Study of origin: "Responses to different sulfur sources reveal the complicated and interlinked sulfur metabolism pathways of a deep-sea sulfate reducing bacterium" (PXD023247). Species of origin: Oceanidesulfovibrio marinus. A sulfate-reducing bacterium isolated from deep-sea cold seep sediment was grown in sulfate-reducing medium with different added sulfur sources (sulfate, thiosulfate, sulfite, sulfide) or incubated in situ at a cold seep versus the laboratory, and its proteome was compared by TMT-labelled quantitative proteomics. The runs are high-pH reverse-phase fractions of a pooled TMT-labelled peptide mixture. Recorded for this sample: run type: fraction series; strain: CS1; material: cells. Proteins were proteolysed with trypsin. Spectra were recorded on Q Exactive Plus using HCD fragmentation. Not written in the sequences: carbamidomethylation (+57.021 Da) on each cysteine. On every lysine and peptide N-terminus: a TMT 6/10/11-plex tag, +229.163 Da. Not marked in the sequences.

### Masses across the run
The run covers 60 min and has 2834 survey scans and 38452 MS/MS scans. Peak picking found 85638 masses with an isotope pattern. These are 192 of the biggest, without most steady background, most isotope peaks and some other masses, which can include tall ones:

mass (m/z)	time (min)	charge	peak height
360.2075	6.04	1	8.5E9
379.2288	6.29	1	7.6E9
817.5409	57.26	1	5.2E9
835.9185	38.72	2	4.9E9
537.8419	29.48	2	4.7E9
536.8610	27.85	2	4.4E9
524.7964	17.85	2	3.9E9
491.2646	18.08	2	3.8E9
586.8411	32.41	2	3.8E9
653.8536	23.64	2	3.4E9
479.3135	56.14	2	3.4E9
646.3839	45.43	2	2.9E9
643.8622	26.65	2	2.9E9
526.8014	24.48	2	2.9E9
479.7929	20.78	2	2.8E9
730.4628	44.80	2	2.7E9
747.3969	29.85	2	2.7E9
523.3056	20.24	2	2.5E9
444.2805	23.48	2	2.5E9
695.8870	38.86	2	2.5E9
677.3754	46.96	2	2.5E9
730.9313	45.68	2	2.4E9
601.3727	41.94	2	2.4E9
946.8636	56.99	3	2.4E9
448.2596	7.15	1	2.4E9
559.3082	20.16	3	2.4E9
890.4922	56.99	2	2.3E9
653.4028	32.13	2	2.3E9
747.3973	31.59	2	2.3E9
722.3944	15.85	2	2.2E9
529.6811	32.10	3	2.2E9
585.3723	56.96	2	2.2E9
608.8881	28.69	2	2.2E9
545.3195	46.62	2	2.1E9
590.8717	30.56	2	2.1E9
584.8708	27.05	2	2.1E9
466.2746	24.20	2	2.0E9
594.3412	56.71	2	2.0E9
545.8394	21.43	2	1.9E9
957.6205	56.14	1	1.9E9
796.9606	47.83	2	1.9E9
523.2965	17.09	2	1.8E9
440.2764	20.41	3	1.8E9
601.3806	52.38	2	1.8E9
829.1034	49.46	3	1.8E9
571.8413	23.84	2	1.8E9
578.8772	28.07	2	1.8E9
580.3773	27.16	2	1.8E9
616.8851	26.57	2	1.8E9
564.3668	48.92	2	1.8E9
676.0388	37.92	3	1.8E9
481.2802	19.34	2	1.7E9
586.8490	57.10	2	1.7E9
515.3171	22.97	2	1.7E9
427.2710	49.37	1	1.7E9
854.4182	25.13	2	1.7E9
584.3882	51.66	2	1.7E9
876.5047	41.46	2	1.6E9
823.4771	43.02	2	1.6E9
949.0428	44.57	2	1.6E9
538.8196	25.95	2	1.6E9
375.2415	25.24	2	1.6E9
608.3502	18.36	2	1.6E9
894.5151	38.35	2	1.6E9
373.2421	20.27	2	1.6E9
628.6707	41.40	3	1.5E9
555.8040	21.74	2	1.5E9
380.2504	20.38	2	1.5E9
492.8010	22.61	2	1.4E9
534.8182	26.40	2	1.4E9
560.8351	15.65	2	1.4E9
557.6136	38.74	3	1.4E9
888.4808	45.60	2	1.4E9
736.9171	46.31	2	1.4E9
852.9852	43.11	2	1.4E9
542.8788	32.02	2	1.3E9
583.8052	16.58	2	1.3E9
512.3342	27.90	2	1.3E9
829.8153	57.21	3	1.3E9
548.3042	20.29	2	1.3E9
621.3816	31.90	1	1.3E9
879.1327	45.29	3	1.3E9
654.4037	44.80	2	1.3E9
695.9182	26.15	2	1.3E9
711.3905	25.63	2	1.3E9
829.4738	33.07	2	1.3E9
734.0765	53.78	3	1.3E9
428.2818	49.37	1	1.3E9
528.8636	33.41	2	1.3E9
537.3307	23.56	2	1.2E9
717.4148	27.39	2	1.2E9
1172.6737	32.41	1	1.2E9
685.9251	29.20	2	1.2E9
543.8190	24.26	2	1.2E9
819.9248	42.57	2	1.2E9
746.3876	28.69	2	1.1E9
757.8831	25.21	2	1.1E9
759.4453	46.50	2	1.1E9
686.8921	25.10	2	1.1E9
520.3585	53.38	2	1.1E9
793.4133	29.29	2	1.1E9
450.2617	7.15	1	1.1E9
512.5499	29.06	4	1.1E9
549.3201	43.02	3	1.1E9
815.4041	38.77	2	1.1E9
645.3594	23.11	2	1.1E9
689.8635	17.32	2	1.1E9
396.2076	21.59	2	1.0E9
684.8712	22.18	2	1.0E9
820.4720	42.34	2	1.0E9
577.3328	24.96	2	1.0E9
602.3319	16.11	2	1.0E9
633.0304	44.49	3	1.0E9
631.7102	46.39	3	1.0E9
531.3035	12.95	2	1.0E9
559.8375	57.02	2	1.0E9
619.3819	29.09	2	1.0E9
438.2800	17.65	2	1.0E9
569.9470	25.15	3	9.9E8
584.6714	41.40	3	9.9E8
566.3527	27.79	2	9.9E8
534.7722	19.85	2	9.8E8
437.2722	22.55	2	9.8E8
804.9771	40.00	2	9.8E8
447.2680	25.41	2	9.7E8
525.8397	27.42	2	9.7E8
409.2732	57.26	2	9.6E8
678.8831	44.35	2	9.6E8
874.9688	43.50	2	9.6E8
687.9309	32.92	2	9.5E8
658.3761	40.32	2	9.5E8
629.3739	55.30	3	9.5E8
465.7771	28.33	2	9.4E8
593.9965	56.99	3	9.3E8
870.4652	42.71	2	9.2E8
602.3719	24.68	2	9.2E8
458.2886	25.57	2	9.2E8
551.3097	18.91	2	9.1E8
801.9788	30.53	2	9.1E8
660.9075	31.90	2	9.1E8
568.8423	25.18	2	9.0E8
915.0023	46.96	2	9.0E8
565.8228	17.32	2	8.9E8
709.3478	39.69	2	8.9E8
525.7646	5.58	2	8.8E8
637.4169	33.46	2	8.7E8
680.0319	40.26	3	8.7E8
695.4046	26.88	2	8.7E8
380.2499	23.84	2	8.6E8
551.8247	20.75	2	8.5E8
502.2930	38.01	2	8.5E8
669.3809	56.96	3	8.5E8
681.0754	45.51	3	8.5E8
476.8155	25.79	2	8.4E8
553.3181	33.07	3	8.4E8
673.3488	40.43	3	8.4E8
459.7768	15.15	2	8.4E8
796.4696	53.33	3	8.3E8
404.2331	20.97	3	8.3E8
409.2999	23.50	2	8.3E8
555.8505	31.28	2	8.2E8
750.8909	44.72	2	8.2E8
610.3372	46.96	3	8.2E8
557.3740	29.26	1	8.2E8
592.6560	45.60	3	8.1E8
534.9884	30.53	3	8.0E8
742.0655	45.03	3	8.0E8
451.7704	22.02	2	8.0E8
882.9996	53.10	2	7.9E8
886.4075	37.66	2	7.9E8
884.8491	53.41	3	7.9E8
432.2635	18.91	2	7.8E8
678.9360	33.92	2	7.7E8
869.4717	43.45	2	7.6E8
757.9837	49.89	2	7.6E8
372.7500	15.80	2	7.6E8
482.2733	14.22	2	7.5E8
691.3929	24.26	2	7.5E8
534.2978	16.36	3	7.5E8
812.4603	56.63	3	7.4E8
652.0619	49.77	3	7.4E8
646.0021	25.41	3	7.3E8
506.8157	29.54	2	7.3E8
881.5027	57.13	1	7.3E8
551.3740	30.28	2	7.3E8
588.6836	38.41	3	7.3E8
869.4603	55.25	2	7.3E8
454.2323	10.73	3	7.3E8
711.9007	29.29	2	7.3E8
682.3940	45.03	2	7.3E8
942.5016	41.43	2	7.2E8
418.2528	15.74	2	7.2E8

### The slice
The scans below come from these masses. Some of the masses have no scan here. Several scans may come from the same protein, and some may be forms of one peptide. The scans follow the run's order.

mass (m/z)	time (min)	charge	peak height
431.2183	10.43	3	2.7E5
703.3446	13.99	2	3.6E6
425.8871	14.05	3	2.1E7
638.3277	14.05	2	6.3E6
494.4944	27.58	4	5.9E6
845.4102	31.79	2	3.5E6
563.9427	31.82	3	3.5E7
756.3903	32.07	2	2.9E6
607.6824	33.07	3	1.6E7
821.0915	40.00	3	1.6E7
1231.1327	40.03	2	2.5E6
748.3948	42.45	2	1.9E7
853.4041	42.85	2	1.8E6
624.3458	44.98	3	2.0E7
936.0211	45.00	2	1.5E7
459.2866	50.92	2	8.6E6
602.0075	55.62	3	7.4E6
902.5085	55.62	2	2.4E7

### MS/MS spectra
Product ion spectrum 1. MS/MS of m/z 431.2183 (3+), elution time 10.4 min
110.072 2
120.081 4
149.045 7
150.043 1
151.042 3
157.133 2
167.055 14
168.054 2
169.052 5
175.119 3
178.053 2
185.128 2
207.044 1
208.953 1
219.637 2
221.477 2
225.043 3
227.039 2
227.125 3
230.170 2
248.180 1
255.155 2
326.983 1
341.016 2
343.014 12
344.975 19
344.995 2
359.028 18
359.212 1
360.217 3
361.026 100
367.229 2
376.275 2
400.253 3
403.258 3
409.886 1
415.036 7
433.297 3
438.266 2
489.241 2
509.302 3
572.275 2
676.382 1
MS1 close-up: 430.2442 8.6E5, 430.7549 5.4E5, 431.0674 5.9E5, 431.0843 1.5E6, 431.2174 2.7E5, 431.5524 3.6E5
Suggested sequence: HAAFM[Oxidation]EANR
Confidence: 0.90
Competing matches: none
Protein: histidine kinase (E8L03_14565, A0ABX6NKB1)
Fragment matches: 175.119: y1; 489.241: y4; 367.229: b1; 438.266: b2; 219.637: b2^2; 509.302: b3; 255.155: b3^2; 572.275: y5-CH4SO; 409.886: prec-CH4SO^3; 110.072: H immonium; 120.081: F immonium; 230.170: intact tag

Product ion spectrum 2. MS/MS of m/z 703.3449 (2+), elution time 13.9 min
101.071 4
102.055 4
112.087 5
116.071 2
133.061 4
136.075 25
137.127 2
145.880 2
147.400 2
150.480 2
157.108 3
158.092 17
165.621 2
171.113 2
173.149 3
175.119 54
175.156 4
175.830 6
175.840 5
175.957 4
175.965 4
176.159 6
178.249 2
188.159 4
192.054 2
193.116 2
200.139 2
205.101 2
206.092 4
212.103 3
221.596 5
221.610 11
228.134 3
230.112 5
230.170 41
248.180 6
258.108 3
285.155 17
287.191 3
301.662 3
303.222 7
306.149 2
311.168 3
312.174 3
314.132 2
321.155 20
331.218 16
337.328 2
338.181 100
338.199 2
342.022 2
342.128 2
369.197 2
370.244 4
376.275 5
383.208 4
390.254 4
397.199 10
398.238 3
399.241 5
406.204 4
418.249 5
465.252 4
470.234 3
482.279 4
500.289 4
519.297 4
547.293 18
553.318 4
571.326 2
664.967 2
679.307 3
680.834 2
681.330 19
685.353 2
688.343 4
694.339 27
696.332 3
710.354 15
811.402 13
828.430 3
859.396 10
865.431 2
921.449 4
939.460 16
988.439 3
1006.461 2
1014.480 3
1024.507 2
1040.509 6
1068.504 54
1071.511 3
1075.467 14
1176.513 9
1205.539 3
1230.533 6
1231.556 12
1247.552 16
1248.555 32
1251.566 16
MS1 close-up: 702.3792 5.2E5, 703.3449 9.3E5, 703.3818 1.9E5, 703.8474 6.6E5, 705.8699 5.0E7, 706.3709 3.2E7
Suggested sequence: TSEYTQEYR
Confidence: 0.99
Competing matches: none
Protein: histidine kinase (E8L03_14565, A0ABX6NKB1)
Fragment matches: 175.119: y1; 338.181: y2; 696.332: y5; 859.396: y6; 988.439: y7; 1075.467: y8; 331.218: b1; 418.249: b2; 547.293: b3; 710.354: b4; 811.402: b5; 939.460: b6; 1068.504: b7; 1231.556: b8; 157.108: y1-H2O; 158.092: y1-NH3; 321.155: y2-NH3; 679.307: y5-NH3; 921.449: b6-H2O; 303.222: a1; 390.254: a2; 519.297: a3; 1040.509: a7; 694.339: prec-H2O^2; 212.103: internal TQ-H2O; 230.112: internal TQ; 258.108: internal QE; 101.071: Q immonium; 102.055: E immonium; 112.087: R-NH3 immonium; 136.075: Y immonium; 230.170: intact tag

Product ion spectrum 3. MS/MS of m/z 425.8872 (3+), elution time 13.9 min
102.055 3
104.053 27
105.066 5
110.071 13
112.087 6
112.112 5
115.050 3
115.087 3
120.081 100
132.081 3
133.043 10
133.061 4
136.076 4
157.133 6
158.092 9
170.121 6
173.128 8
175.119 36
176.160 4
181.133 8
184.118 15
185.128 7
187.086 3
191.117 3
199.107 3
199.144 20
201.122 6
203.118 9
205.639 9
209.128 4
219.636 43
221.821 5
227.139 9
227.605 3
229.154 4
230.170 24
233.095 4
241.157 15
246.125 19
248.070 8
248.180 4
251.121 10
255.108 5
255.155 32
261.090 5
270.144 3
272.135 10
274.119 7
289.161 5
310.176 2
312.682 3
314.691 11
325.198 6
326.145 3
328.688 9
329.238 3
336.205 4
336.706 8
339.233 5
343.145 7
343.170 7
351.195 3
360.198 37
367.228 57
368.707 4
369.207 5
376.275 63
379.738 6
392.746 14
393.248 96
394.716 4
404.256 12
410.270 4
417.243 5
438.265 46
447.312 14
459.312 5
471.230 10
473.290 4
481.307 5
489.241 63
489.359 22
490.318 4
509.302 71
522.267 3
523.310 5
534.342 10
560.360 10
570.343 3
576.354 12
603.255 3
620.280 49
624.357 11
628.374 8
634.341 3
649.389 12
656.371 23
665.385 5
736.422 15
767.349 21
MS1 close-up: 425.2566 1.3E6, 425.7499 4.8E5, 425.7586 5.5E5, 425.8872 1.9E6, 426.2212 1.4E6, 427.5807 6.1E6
Relative to scan 1, the neutral mass is about 15.99 Da lighter. The peaks in common include scan 1's b1, b2, b2^2, b3, b3^2, y1 and y4.
Suggested sequence: HAAFMEANR
Confidence: 0.99
Competing matches: none
Protein: histidine kinase (E8L03_14565, A0ABX6NKB1)
Fragment matches: 175.119: y1; 289.161: y2; 360.198: y3; 489.241: y4; 620.280: y5; 767.349: y6; 367.228: b1; 184.118: b1^2; 438.265: b2; 219.636: b2^2; 509.302: b3; 255.155: b3^2; 656.371: b4; 328.688: b4^2; 158.092: y1-NH3; 272.135: y2-NH3; 343.170: y3-NH3; 471.230: y4-H2O; 603.255: y5-NH3; 339.233: a1; 410.270: a2; 481.307: a3; 628.374: a4; 233.095: internal ME-CO; 261.090: internal ME; 102.055: E immonium; 104.053: M immonium; 110.071: H immonium; 112.087: R-NH3 immonium; 120.081: F immonium; 230.170: intact tag

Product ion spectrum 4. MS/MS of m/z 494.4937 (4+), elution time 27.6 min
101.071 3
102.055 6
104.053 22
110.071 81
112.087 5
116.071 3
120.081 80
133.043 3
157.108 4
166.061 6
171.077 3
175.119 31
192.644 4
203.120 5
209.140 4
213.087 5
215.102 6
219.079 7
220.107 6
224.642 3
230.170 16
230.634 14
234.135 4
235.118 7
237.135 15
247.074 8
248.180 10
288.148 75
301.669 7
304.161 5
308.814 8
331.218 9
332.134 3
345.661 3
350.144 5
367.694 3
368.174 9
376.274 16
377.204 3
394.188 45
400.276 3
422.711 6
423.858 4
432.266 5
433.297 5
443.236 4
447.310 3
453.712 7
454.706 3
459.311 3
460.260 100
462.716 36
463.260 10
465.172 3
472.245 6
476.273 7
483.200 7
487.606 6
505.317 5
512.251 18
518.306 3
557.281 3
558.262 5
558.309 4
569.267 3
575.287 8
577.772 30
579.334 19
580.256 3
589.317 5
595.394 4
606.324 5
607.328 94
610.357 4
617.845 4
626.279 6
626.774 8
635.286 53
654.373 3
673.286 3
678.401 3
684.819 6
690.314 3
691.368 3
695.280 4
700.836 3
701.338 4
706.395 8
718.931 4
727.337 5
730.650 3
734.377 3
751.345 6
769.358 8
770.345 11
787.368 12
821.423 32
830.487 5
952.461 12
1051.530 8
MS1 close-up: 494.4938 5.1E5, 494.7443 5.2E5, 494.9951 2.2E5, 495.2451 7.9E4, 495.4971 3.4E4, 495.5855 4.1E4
Suggested sequence: TEFVDMVHPDDRER
Confidence: 0.99
Competing matches: none
Protein: histidine kinase (E8L03_14565, A0ABX6NKB1)
Fragment matches: 175.119: y1; 304.161: y2; 230.634: y3^2; 575.287: y4; 288.148: y4^2; 690.314: y5; 345.661: y5^2; 787.368: y6; 394.188: y6^2; 462.716: y7^2; 308.814: y7^3; 512.251: y8^2; 577.772: y9^2; 635.286: y10^2; 423.858: y10^3; 684.819: y11^2; 331.218: b1; 460.260: b2; 607.328: b3; 706.395: b4; 821.423: b5; 952.461: b6; 1051.530: b7; 700.836: b10^2; 157.108: y1-H2O; 443.236: y3-NH3; 557.281: y4-H2O; 558.262: y4-NH3; 673.286: y5-NH3; 769.358: y6-H2O; 770.345: y6-NH3; 453.712: y7-H2O^2; 626.279: y10-H2O^2; 626.774: y10-NH3^2; 589.317: b3-H2O; 432.266: a2; 579.334: a3; 678.401: a4; 209.140: internal VH-CO; 213.087: internal PD; 215.102: internal VD; 219.079: internal DM-CO; 235.118: internal HP; 237.135: internal VH; 247.074: internal DM; 350.144: internal HPD; 368.174: internal MVH; 465.172: internal HPDD; 483.200: internal DMVH; 102.055: E immonium; 104.053: M immonium; 110.071: H immonium; 112.087: R-NH3 immonium; 120.081: F immonium; 230.170: intact tag; 701.338: b10^2 isotope

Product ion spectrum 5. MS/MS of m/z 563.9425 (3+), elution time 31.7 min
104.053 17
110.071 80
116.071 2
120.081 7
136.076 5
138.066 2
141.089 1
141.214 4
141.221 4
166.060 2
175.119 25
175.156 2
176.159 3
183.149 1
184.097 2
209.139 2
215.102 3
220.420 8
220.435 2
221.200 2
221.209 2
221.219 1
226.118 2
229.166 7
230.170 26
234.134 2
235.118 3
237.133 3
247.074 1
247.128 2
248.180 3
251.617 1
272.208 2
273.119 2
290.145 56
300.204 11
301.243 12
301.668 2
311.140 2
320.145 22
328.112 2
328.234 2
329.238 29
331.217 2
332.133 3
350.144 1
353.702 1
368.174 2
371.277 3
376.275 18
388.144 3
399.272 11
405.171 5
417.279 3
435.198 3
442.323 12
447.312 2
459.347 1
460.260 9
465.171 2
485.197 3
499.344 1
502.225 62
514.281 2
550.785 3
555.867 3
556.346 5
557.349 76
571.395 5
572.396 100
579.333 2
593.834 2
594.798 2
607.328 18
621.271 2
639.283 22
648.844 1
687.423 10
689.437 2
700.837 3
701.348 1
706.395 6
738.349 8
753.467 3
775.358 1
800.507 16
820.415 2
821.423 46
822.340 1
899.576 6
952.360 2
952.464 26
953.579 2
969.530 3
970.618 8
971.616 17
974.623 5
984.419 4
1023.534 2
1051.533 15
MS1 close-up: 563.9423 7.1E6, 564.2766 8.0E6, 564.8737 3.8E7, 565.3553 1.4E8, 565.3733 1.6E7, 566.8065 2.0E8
Relative to scan 4, this peptide measures about 285.14 Da lighter. Shared peaks include that scan's b2, b3, b4, b5, b6, b7, b10^2 and y1. Moved by the same mass, divided by the ion's charge: that scan's y4 to 290.145 (y2 here), y5 to 405.171 (y3 here), y6 to 502.225 (y4 here), y6^2 to 251.617 (y4^2 here), y7^2 to 320.145 (y5^2 here).
Suggested sequence: TEFVDMVHPDDR
Confidence: 0.99
Competing matches: none
Protein: histidine kinase (E8L03_14565, A0ABX6NKB1)
Fragment matches: 175.119: y1; 290.145: y2; 405.171: y3; 502.225: y4; 251.617: y4^2; 639.283: y5; 320.145: y5^2; 738.349: y6; 435.198: y7^2; 984.419: y8; 331.217: b1; 460.260: b2; 607.328: b3; 706.395: b4; 821.423: b5; 952.464: b6; 1051.533: b7; 594.798: b8^2; 700.837: b10^2; 273.119: y2-NH3; 388.144: y3-NH3; 485.197: y4-NH3; 621.271: y5-H2O; 311.140: y5-H2O^2; 579.333: a3; 1023.534: a7; 209.139: internal VH-CO; 215.102: internal VD; 235.118: internal HP; 237.133: internal VH; 247.074: internal DM; 328.112: internal PDD; 350.144: internal HPD; 368.174: internal MVH; 465.171: internal HPDD; 104.053: M immonium; 110.071: H immonium; 120.081: F immonium; 230.170: intact tag

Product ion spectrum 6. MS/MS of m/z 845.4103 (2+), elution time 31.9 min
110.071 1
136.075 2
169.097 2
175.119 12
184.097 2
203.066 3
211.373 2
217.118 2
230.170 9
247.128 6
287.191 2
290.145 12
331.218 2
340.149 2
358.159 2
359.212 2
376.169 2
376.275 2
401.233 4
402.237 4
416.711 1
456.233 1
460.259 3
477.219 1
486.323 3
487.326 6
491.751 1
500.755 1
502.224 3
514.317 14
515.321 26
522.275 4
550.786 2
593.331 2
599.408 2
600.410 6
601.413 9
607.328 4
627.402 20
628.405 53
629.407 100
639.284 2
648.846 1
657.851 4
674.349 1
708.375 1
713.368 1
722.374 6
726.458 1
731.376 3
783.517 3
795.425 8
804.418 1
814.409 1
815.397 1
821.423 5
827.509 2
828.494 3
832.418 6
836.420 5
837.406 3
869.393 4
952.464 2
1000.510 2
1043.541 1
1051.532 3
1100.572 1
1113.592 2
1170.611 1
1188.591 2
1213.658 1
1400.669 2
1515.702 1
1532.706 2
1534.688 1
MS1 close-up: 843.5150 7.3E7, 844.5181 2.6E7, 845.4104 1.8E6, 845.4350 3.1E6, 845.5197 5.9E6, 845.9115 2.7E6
Same neutral mass as scan 5, in a different charge state and at about the same time. The peaks in common include that scan's b3, b5, b6, b7, y1, y2, y4 and y5.
Suggested sequence: TEFVDMVHPDDR
Confidence: 0.90
Competing matches: none
Protein: histidine kinase (E8L03_14565, A0ABX6NKB1)
Fragment matches: 175.119: y1; 290.145: y2; 502.224: y4; 639.284: y5; 869.393: y7; 331.218: b1; 460.259: b2; 607.328: b3; 821.423: b5; 952.464: b6; 1051.532: b7; 1188.591: b8; 1400.669: b10; 1515.702: b11; 110.071: H immonium; 230.170: intact tag

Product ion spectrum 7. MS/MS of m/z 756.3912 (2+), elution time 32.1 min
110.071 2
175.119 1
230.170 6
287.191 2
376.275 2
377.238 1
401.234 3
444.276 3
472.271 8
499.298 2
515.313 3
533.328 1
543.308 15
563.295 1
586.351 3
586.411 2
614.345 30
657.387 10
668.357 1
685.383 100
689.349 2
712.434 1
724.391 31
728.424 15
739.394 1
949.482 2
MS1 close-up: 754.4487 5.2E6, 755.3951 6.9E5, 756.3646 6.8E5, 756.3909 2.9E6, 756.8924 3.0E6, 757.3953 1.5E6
Suggested sequence: FGVTAEDM[Oxidation]LAGR
Confidence: 0.90
Competing matches: none
Protein: histidine kinase (E8L03_14565, A0ABX6NKB1)
Fragment matches: 175.119: y1; 563.295: y5; 377.238: b1; 533.328: b3; 949.482: b7; 499.298: y5-CH4SO; 515.313: b3-H2O; 724.391: prec-CH4SO^2; 230.170: intact tag

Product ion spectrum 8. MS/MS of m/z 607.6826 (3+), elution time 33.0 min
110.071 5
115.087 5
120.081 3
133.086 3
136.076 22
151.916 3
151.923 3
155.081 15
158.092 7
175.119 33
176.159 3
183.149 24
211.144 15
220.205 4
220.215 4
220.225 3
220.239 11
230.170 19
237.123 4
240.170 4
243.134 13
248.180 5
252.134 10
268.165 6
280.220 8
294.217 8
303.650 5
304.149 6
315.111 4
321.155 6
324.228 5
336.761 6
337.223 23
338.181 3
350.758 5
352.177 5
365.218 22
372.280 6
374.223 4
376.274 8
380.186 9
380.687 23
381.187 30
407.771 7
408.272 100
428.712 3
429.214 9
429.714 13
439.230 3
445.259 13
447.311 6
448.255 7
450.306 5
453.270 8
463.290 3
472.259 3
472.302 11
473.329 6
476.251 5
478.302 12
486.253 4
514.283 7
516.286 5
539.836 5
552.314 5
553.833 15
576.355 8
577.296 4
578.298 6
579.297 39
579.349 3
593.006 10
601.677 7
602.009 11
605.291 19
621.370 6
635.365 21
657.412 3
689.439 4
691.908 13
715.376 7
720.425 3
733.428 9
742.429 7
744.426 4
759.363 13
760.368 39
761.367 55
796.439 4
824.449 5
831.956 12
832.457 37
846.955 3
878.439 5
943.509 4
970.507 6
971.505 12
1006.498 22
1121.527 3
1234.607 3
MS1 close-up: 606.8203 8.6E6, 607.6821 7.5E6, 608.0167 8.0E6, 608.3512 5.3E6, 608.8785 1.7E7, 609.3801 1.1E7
Suggested sequence: KLDQYYLTYR
Confidence: 0.99
Competing matches: none
Protein: histidine kinase (E8L03_14565, A0ABX6NKB1)
Fragment matches: 175.119: y1; 338.181: y2; 439.230: y3; 552.314: y4; 715.376: y5; 878.439: y6; 1006.498: y7; 1121.527: y8; 1234.607: y9; 294.217: b1^2; 350.758: b2^2; 408.272: b3^2; 472.302: b4^2; 553.833: b5^2; 635.365: b6^2; 691.908: b7^2; 742.429: b8^2; 158.092: y1-NH3; 321.155: y2-NH3; 733.428: b8-H2O^2; 601.677: prec-H2O^3; 602.009: prec-NH3^3; 136.076: Y immonium; 230.170: intact tag

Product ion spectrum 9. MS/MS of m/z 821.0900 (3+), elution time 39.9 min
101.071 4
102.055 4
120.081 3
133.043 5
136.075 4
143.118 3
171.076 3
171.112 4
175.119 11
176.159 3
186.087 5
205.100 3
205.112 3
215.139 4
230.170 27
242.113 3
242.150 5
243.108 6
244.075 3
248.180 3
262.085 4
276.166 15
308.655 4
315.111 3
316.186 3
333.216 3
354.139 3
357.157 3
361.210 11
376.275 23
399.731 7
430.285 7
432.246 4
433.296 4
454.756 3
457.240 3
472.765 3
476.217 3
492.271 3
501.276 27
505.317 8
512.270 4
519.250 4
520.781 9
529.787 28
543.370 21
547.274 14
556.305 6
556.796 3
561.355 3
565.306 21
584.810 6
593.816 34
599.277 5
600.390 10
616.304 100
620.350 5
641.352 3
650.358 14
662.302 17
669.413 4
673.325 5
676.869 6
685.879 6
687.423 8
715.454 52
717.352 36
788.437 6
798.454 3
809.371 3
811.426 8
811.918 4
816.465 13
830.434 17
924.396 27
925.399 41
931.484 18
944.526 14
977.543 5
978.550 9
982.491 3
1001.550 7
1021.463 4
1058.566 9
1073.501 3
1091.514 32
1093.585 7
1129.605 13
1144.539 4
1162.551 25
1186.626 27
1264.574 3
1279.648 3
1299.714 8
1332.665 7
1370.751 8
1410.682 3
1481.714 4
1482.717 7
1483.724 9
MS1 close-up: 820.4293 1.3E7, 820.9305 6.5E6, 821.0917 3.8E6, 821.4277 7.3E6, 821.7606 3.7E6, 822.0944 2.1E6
Suggested sequence: SLLGSEQGGAGLACTLTPGGETR
Confidence: 0.99
Competing matches: none
Protein: histidine kinase (E8L03_14565, A0ABX6NKB1)
Fragment matches: 175.119: y1; 276.166: y2; 519.250: y5; 616.304: y6; 308.655: y6^2; 717.352: y7; 830.434: y8; 931.484: y9; 1091.514: y10; 1162.551: y11; 1332.665: y13; 430.285: b2; 543.370: b3; 600.390: b4; 687.423: b5; 816.465: b6; 944.526: b7; 1001.550: b8; 1058.566: b9; 1129.605: b10; 1186.626: b11; 1299.714: b12; 1370.751: b13; 599.277: y6-NH3; 457.240: y9-H2O^2; 1073.501: y10-H2O; 1144.539: y11-H2O; 669.413: b5-H2O; 798.454: b6-H2O; 143.118: internal LG-CO; 171.112: internal LG; 186.087: internal QG; 215.139: internal TL; 242.150: internal AGL; 243.108: internal QGG; 244.075: internal CT-H2O; 262.085: internal CT; 316.186: internal TLT; 476.217: internal CTLT; 101.071: Q immonium; 102.055: E immonium; 133.043: C(cam) immonium; 230.170: intact tag

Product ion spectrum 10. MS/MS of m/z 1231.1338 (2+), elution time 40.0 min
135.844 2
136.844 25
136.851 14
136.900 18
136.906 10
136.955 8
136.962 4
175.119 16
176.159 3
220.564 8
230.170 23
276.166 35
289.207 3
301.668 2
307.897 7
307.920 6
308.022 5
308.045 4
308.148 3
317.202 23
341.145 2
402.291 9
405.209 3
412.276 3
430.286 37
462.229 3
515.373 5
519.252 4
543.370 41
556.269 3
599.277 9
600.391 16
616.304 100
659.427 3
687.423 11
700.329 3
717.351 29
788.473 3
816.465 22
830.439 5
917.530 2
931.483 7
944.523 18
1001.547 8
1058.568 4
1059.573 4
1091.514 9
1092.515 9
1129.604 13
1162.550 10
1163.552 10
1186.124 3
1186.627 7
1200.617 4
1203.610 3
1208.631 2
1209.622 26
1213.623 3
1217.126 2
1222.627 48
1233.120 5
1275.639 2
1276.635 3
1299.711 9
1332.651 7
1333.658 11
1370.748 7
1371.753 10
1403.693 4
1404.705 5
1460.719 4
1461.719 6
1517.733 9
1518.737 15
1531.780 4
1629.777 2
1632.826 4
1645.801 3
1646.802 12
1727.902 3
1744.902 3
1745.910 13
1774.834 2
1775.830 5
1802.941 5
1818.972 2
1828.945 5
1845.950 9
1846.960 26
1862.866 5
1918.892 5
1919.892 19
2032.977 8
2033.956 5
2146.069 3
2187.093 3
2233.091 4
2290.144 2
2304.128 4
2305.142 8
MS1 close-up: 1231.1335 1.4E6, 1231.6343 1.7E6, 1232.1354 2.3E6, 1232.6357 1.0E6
Same neutral mass as scan 9, at another charge and at about the same time. Recurring here: scan 9's y5, y6, y7, y8, y9, y10, y11 and y13.
Suggested sequence: SLLGSEQGGAGLACTLTPGGETR
Confidence: 0.99
Competing matches: none
Protein: histidine kinase (E8L03_14565, A0ABX6NKB1)
Fragment matches: 175.119: y1; 276.166: y2; 405.209: y3; 462.229: y4; 519.252: y5; 616.304: y6; 717.351: y7; 830.439: y8; 931.483: y9; 1091.514: y10; 1162.550: y11; 1275.639: y12; 1332.651: y13; 1403.693: y14; 1460.719: y15; 1517.733: y16; 1645.801: y17; 1774.834: y18; 1918.892: y20; 317.202: b1; 430.286: b2; 543.370: b3; 600.391: b4; 687.423: b5; 816.465: b6; 944.523: b7; 1001.547: b8; 1058.568: b9; 1129.604: b10; 1186.627: b11; 1299.711: b12; 1370.748: b13; 1744.902: b16; 1845.950: b17; 599.277: y6-NH3; 700.329: y7-NH3; 412.276: b2-H2O; 289.207: a1; 402.291: a2; 515.373: a3; 659.427: a5; 788.473: a6; 1222.627: prec-NH3^2; 341.145: internal PGGE; 230.170: intact tag; 1059.573: b9 isotope; 1092.515: y10 isotope; 1163.552: y11 isotope; 1276.635: y12 isotope; 1333.658: y13 isotope; 1371.753: b13 isotope; 1404.705: y14 isotope; 1461.719: y15 isotope; 1518.737: y16 isotope

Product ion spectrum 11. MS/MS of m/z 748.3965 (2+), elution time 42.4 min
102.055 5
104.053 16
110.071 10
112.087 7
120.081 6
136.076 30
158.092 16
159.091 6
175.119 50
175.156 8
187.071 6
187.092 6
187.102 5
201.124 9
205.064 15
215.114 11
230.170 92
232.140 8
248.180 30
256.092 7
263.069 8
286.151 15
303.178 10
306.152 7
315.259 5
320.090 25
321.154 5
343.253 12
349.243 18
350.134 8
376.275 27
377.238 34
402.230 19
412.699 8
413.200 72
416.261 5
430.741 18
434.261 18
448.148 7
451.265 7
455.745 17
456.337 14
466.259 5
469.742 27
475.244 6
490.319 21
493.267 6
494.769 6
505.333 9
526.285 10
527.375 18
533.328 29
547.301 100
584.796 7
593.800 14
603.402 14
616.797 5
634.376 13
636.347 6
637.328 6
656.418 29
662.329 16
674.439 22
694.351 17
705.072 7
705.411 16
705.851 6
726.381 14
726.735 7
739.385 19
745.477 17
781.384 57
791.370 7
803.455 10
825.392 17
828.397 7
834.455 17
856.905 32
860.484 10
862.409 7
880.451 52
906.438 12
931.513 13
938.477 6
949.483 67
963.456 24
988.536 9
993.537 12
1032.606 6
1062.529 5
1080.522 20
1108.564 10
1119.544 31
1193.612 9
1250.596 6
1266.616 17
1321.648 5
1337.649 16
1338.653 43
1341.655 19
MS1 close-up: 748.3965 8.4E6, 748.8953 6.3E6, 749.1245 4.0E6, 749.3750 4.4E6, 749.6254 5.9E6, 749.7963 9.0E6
Against scan 7, the neutral mass is about 15.99 Da lighter. Shared peaks include that scan's b1, b3, b7 and y1. Shifted by that mass: that scan's y5 to 547.301.
Suggested sequence: FGVTAEDMLAGR
Confidence: 0.99
Competing matches: none
Protein: histidine kinase (E8L03_14565, A0ABX6NKB1)
Fragment matches: 175.119: y1; 232.140: y2; 303.178: y3; 416.261: y4; 547.301: y5; 662.329: y6; 791.370: y7; 862.409: y8; 963.456: y9; 1062.529: y10; 1119.544: y11; 377.238: b1; 434.261: b2; 533.328: b3; 634.376: b4; 705.411: b5; 834.455: b6; 949.483: b7; 1080.522: b8; 1193.612: b9; 158.092: y1-NH3; 215.114: y2-NH3; 286.151: y3-NH3; 349.243: a1; 505.333: a3; 739.385: prec-H2O^2; 102.055: E immonium; 104.053: M immonium; 112.087: R-NH3 immonium; 120.081: F immonium; 230.170: intact tag

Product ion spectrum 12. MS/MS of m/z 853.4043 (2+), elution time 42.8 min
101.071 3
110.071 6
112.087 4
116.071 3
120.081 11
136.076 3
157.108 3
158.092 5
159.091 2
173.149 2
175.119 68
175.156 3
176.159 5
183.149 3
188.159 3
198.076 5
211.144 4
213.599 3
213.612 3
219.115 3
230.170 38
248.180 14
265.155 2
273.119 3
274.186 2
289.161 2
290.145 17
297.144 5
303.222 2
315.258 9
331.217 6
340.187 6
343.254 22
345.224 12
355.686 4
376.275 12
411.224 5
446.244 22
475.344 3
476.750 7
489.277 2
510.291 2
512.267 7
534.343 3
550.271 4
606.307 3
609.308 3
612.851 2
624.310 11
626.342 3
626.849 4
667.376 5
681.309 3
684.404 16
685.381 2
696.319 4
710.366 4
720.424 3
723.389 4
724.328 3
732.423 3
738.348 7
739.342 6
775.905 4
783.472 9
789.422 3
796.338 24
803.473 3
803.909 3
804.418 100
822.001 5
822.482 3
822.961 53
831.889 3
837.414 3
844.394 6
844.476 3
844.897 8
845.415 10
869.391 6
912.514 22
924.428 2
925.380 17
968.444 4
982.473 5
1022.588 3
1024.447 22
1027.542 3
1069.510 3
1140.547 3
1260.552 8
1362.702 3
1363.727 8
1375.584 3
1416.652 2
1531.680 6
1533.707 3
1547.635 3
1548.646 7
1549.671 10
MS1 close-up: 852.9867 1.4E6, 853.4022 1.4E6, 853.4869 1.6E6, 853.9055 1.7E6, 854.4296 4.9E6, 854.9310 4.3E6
Suggested sequence: TDYEMLSAFENR selected as M+1
Confidence: 0.75
Competing matches: none
Protein: GAF domain-containing protein (DQK91_11215, A0A6P1ZK94), if the peptide is right
Fragment matches: 175.119: y1; 289.161: y2; 331.217: b1; 446.244: b2; 609.308: b3; 738.348: b4; 869.391: b5; 982.473: b6; 1069.510: b7; 1140.547: b8; 1416.652: b10; 157.108: y1-H2O; 158.092: y1-NH3; 303.222: a1; 844.394: prec-NH3^2; 112.087: R-NH3 immonium; 120.081: F immonium; 136.076: Y immonium; 230.170: intact tag; 844.897: prec-NH3^2 isotope

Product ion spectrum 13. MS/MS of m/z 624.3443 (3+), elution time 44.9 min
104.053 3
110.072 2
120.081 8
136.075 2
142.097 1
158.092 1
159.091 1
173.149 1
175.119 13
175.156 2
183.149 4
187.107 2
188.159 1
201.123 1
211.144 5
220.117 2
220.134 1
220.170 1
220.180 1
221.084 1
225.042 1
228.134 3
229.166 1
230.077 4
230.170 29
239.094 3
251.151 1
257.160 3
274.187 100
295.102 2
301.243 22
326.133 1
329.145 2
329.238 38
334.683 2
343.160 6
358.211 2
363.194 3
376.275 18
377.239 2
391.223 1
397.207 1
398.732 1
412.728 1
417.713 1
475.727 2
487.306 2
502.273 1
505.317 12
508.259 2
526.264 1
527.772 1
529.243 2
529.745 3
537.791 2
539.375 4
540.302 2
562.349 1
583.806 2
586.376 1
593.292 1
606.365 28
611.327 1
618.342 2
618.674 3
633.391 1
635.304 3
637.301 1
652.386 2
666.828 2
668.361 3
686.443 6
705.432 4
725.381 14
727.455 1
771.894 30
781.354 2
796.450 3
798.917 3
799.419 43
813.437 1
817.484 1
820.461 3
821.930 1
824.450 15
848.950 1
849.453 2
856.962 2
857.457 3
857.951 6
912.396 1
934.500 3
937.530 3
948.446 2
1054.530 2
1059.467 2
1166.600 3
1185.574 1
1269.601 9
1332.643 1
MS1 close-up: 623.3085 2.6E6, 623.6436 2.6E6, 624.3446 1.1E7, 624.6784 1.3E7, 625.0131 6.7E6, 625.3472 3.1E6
Suggested sequence: FYQGVLNDVTEK
Confidence: 0.90
Competing matches: none
Protein: histidine kinase (E8L03_14565, A0ABX6NKB1)
Fragment matches: 376.275: y1; 505.317: y2; 606.365: y3; 705.432: y4; 820.461: y5; 934.500: y6; 377.239: b1; 540.302: b2; 668.361: b3; 725.381: b4; 824.450: b5; 937.530: b6; 1166.600: b8; 487.306: y2-H2O; 796.450: a5; 618.342: prec-H2O^3; 618.674: prec-NH3^3; 329.145: internal NDV; 343.160: internal LND; 120.081: F immonium; 136.075: Y immonium; 230.170: intact tag

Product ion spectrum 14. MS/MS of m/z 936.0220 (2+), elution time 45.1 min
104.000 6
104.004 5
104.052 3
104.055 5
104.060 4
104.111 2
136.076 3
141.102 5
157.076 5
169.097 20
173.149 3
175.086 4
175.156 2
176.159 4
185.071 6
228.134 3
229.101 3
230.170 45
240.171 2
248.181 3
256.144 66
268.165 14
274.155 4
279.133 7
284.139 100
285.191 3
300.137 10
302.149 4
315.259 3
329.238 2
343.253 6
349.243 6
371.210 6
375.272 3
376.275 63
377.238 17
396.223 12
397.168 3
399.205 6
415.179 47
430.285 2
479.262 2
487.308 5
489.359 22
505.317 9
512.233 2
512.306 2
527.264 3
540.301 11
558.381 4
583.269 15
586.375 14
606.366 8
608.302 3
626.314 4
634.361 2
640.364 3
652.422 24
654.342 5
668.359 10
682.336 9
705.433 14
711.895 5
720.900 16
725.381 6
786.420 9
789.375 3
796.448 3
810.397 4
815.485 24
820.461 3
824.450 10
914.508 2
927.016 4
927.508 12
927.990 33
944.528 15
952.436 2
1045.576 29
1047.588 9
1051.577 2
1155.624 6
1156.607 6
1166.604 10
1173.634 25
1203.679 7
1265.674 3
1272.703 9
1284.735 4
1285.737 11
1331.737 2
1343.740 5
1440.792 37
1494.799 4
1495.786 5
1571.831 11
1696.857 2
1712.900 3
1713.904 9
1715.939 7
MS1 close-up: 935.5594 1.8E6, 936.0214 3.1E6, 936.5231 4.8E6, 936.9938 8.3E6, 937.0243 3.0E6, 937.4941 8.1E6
Same neutral mass as scan 13, in a different charge state and at about the same time. Shared peaks include that scan's b4, b5, b8, y1, y2, y3, y4 and y5.
Suggested sequence: FYQGVLNDVTEK
Confidence: 0.99
Competing matches: none
Protein: histidine kinase (E8L03_14565, A0ABX6NKB1)
Fragment matches: 376.275: y1; 505.317: y2; 606.366: y3; 705.433: y4; 820.461: y5; 1047.588: y7; 1203.679: y9; 1331.737: y10; 1494.799: y11; 377.238: b1; 540.301: b2; 668.359: b3; 725.381: b4; 824.450: b5; 1051.577: b7; 1166.604: b8; 1265.674: b9; 487.308: y2-H2O; 349.243: a1; 512.306: a2; 640.364: a3; 927.016: prec-H2O^2; 927.508: prec-NH3^2; 136.076: Y immonium; 230.170: intact tag

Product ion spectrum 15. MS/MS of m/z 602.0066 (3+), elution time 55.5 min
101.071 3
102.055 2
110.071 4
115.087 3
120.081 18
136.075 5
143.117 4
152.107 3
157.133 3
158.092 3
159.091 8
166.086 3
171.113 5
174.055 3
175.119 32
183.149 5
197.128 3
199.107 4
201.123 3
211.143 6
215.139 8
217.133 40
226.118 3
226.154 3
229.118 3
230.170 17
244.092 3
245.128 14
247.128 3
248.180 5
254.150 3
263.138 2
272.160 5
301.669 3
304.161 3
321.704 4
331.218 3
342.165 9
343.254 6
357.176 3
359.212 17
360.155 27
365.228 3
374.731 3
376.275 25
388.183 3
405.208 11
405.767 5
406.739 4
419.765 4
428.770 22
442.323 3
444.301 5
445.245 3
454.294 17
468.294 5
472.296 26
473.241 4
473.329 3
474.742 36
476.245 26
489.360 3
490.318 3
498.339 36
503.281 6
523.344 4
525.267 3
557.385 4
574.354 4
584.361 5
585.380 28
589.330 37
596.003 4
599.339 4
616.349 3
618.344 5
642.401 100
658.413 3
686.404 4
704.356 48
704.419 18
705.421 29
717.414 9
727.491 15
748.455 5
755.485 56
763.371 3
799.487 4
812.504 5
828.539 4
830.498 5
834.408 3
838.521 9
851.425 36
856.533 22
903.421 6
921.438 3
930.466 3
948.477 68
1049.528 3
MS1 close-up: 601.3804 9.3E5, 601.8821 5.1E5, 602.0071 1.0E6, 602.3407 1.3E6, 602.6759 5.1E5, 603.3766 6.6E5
Suggested sequence: EILGLTPFDLATER
Confidence: 0.99
Competing matches: none
Protein: histidine kinase (E8L03_14565, A0ABX6NKB1)
Fragment matches: 175.119: y1; 304.161: y2; 405.208: y3; 476.245: y4; 589.330: y5; 704.356: y6; 851.425: y7; 948.477: y8; 474.742: y8^2; 1049.528: y9; 525.267: y9^2; 359.212: b1; 472.296: b2; 585.380: b3; 642.401: b4; 755.485: b5; 856.533: b6; 158.092: y1-NH3; 388.183: y3-NH3; 930.466: y8-H2O; 838.521: b6-H2O; 331.218: a1; 444.301: a2; 557.385: a3; 727.491: a5; 828.539: a6; 596.003: prec-H2O^3; 143.117: internal LG-CO; 171.113: internal LG; 197.128: internal LT-H2O; 199.107: internal TP; 201.123: internal DL-CO; 215.139: internal LT; 217.133: internal PF-CO; 229.118: internal DL; 245.128: internal PF; 254.150: internal GLT-H2O; 272.160: internal GLT; 360.155: internal PFD; 473.241: internal PFDL; 102.055: E immonium; 120.081: F immonium; 230.170: intact tag

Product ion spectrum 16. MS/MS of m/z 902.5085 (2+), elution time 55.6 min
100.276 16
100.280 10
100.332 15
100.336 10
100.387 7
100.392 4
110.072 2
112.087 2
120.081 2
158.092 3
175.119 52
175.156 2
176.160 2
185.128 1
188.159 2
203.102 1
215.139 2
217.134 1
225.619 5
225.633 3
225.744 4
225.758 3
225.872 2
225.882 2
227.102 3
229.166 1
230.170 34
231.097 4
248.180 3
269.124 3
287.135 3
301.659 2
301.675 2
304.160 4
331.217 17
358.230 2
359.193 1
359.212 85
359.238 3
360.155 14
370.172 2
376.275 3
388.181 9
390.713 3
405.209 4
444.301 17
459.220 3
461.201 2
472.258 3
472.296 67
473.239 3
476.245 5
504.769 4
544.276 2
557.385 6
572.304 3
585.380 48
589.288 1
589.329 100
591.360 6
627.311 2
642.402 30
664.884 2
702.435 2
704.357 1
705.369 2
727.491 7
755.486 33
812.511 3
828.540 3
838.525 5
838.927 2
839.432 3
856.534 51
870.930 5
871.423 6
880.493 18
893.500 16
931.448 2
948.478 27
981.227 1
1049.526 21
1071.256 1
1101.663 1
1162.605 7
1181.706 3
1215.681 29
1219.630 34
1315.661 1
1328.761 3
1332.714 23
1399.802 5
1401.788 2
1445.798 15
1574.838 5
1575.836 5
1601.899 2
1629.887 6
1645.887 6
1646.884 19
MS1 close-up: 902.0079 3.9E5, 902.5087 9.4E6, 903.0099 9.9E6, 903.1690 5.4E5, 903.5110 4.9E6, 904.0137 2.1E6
Same neutral mass as scan 15, in a different charge state and at about the same time. Recurring here: that scan's y1, y2, y3, y4, y5, y6, y8 and y9.
Suggested sequence: EILGLTPFDLATER
Confidence: 0.99
Competing matches: none
Protein: histidine kinase (E8L03_14565, A0ABX6NKB1)
Fragment matches: 175.119: y1; 304.160: y2; 405.209: y3; 476.245: y4; 589.329: y5; 704.357: y6; 948.478: y8; 1049.526: y9; 1162.605: y10; 1219.630: y11; 1332.714: y12; 1445.798: y13; 359.212: b1; 472.296: b2; 585.380: b3; 642.402: b4; 755.486: b5; 856.534: b6; 1215.681: b9; 1328.761: b10; 1399.802: b11; 1629.887: b13; 158.092: y1-NH3; 287.135: y2-NH3; 388.181: y3-NH3; 459.220: y4-NH3; 572.304: y5-NH3; 931.448: y8-NH3; 838.525: b6-H2O; 331.217: a1; 444.301: a2; 557.385: a3; 727.491: a5; 828.540: a6; 1601.899: a13; 893.500: prec-H2O^2; 185.128: internal LA; 203.102: internal TE-CO; 215.139: internal LT; 231.097: internal TE; 360.155: internal PFD; 461.201: internal TPFD; 473.239: internal PFDL; 544.276: internal PFDLA; 112.087: R-NH3 immonium; 120.081: F immonium; 230.170: intact tag

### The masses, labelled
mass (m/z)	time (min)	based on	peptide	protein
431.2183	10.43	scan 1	HAAFM[Oxidation]EANR	histidine kinase (A0ABX6NKB1)
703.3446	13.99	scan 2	TSEYTQEYR	histidine kinase (A0ABX6NKB1)
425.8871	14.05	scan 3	HAAFMEANR	histidine kinase (A0ABX6NKB1)
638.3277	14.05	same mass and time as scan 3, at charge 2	HAAFMEANR	histidine kinase (A0ABX6NKB1)
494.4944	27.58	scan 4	TEFVDMVHPDDRER	histidine kinase (A0ABX6NKB1)
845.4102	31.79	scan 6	TEFVDMVHPDDR	histidine kinase (A0ABX6NKB1)
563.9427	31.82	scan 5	TEFVDMVHPDDR	histidine kinase (A0ABX6NKB1)
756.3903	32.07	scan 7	FGVTAEDM[Oxidation]LAGR	histidine kinase (A0ABX6NKB1)
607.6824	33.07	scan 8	KLDQYYLTYR	histidine kinase (A0ABX6NKB1)
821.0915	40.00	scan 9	SLLGSEQGGAGLACTLTPGGETR	histidine kinase (A0ABX6NKB1)
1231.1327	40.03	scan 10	SLLGSEQGGAGLACTLTPGGETR	histidine kinase (A0ABX6NKB1)
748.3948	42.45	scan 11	FGVTAEDMLAGR	histidine kinase (A0ABX6NKB1)
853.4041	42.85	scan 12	TDYEMLSAFENR selected as M+1 (uncertain)	GAF domain-containing protein (A0A6P1ZK94), if the peptide is right
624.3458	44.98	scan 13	FYQGVLNDVTEK	histidine kinase (A0ABX6NKB1)
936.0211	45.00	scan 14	FYQGVLNDVTEK	histidine kinase (A0ABX6NKB1)
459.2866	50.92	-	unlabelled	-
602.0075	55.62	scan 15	EILGLTPFDLATER	histidine kinase (A0ABX6NKB1)
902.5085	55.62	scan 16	EILGLTPFDLATER	histidine kinase (A0ABX6NKB1)

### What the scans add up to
- Scans 1, 2, 3, 4, 5, 6, 7, 8, 9, 10, 11, 13, 14, 15 and 16: 9 peptides of histidine kinase (E8L03_14565, A0ABX6NKB1). These scans cover residues 65-87, 286-297, 324-332, 424-437, 449-458, 485-496 and 547-569 of its 872 residues.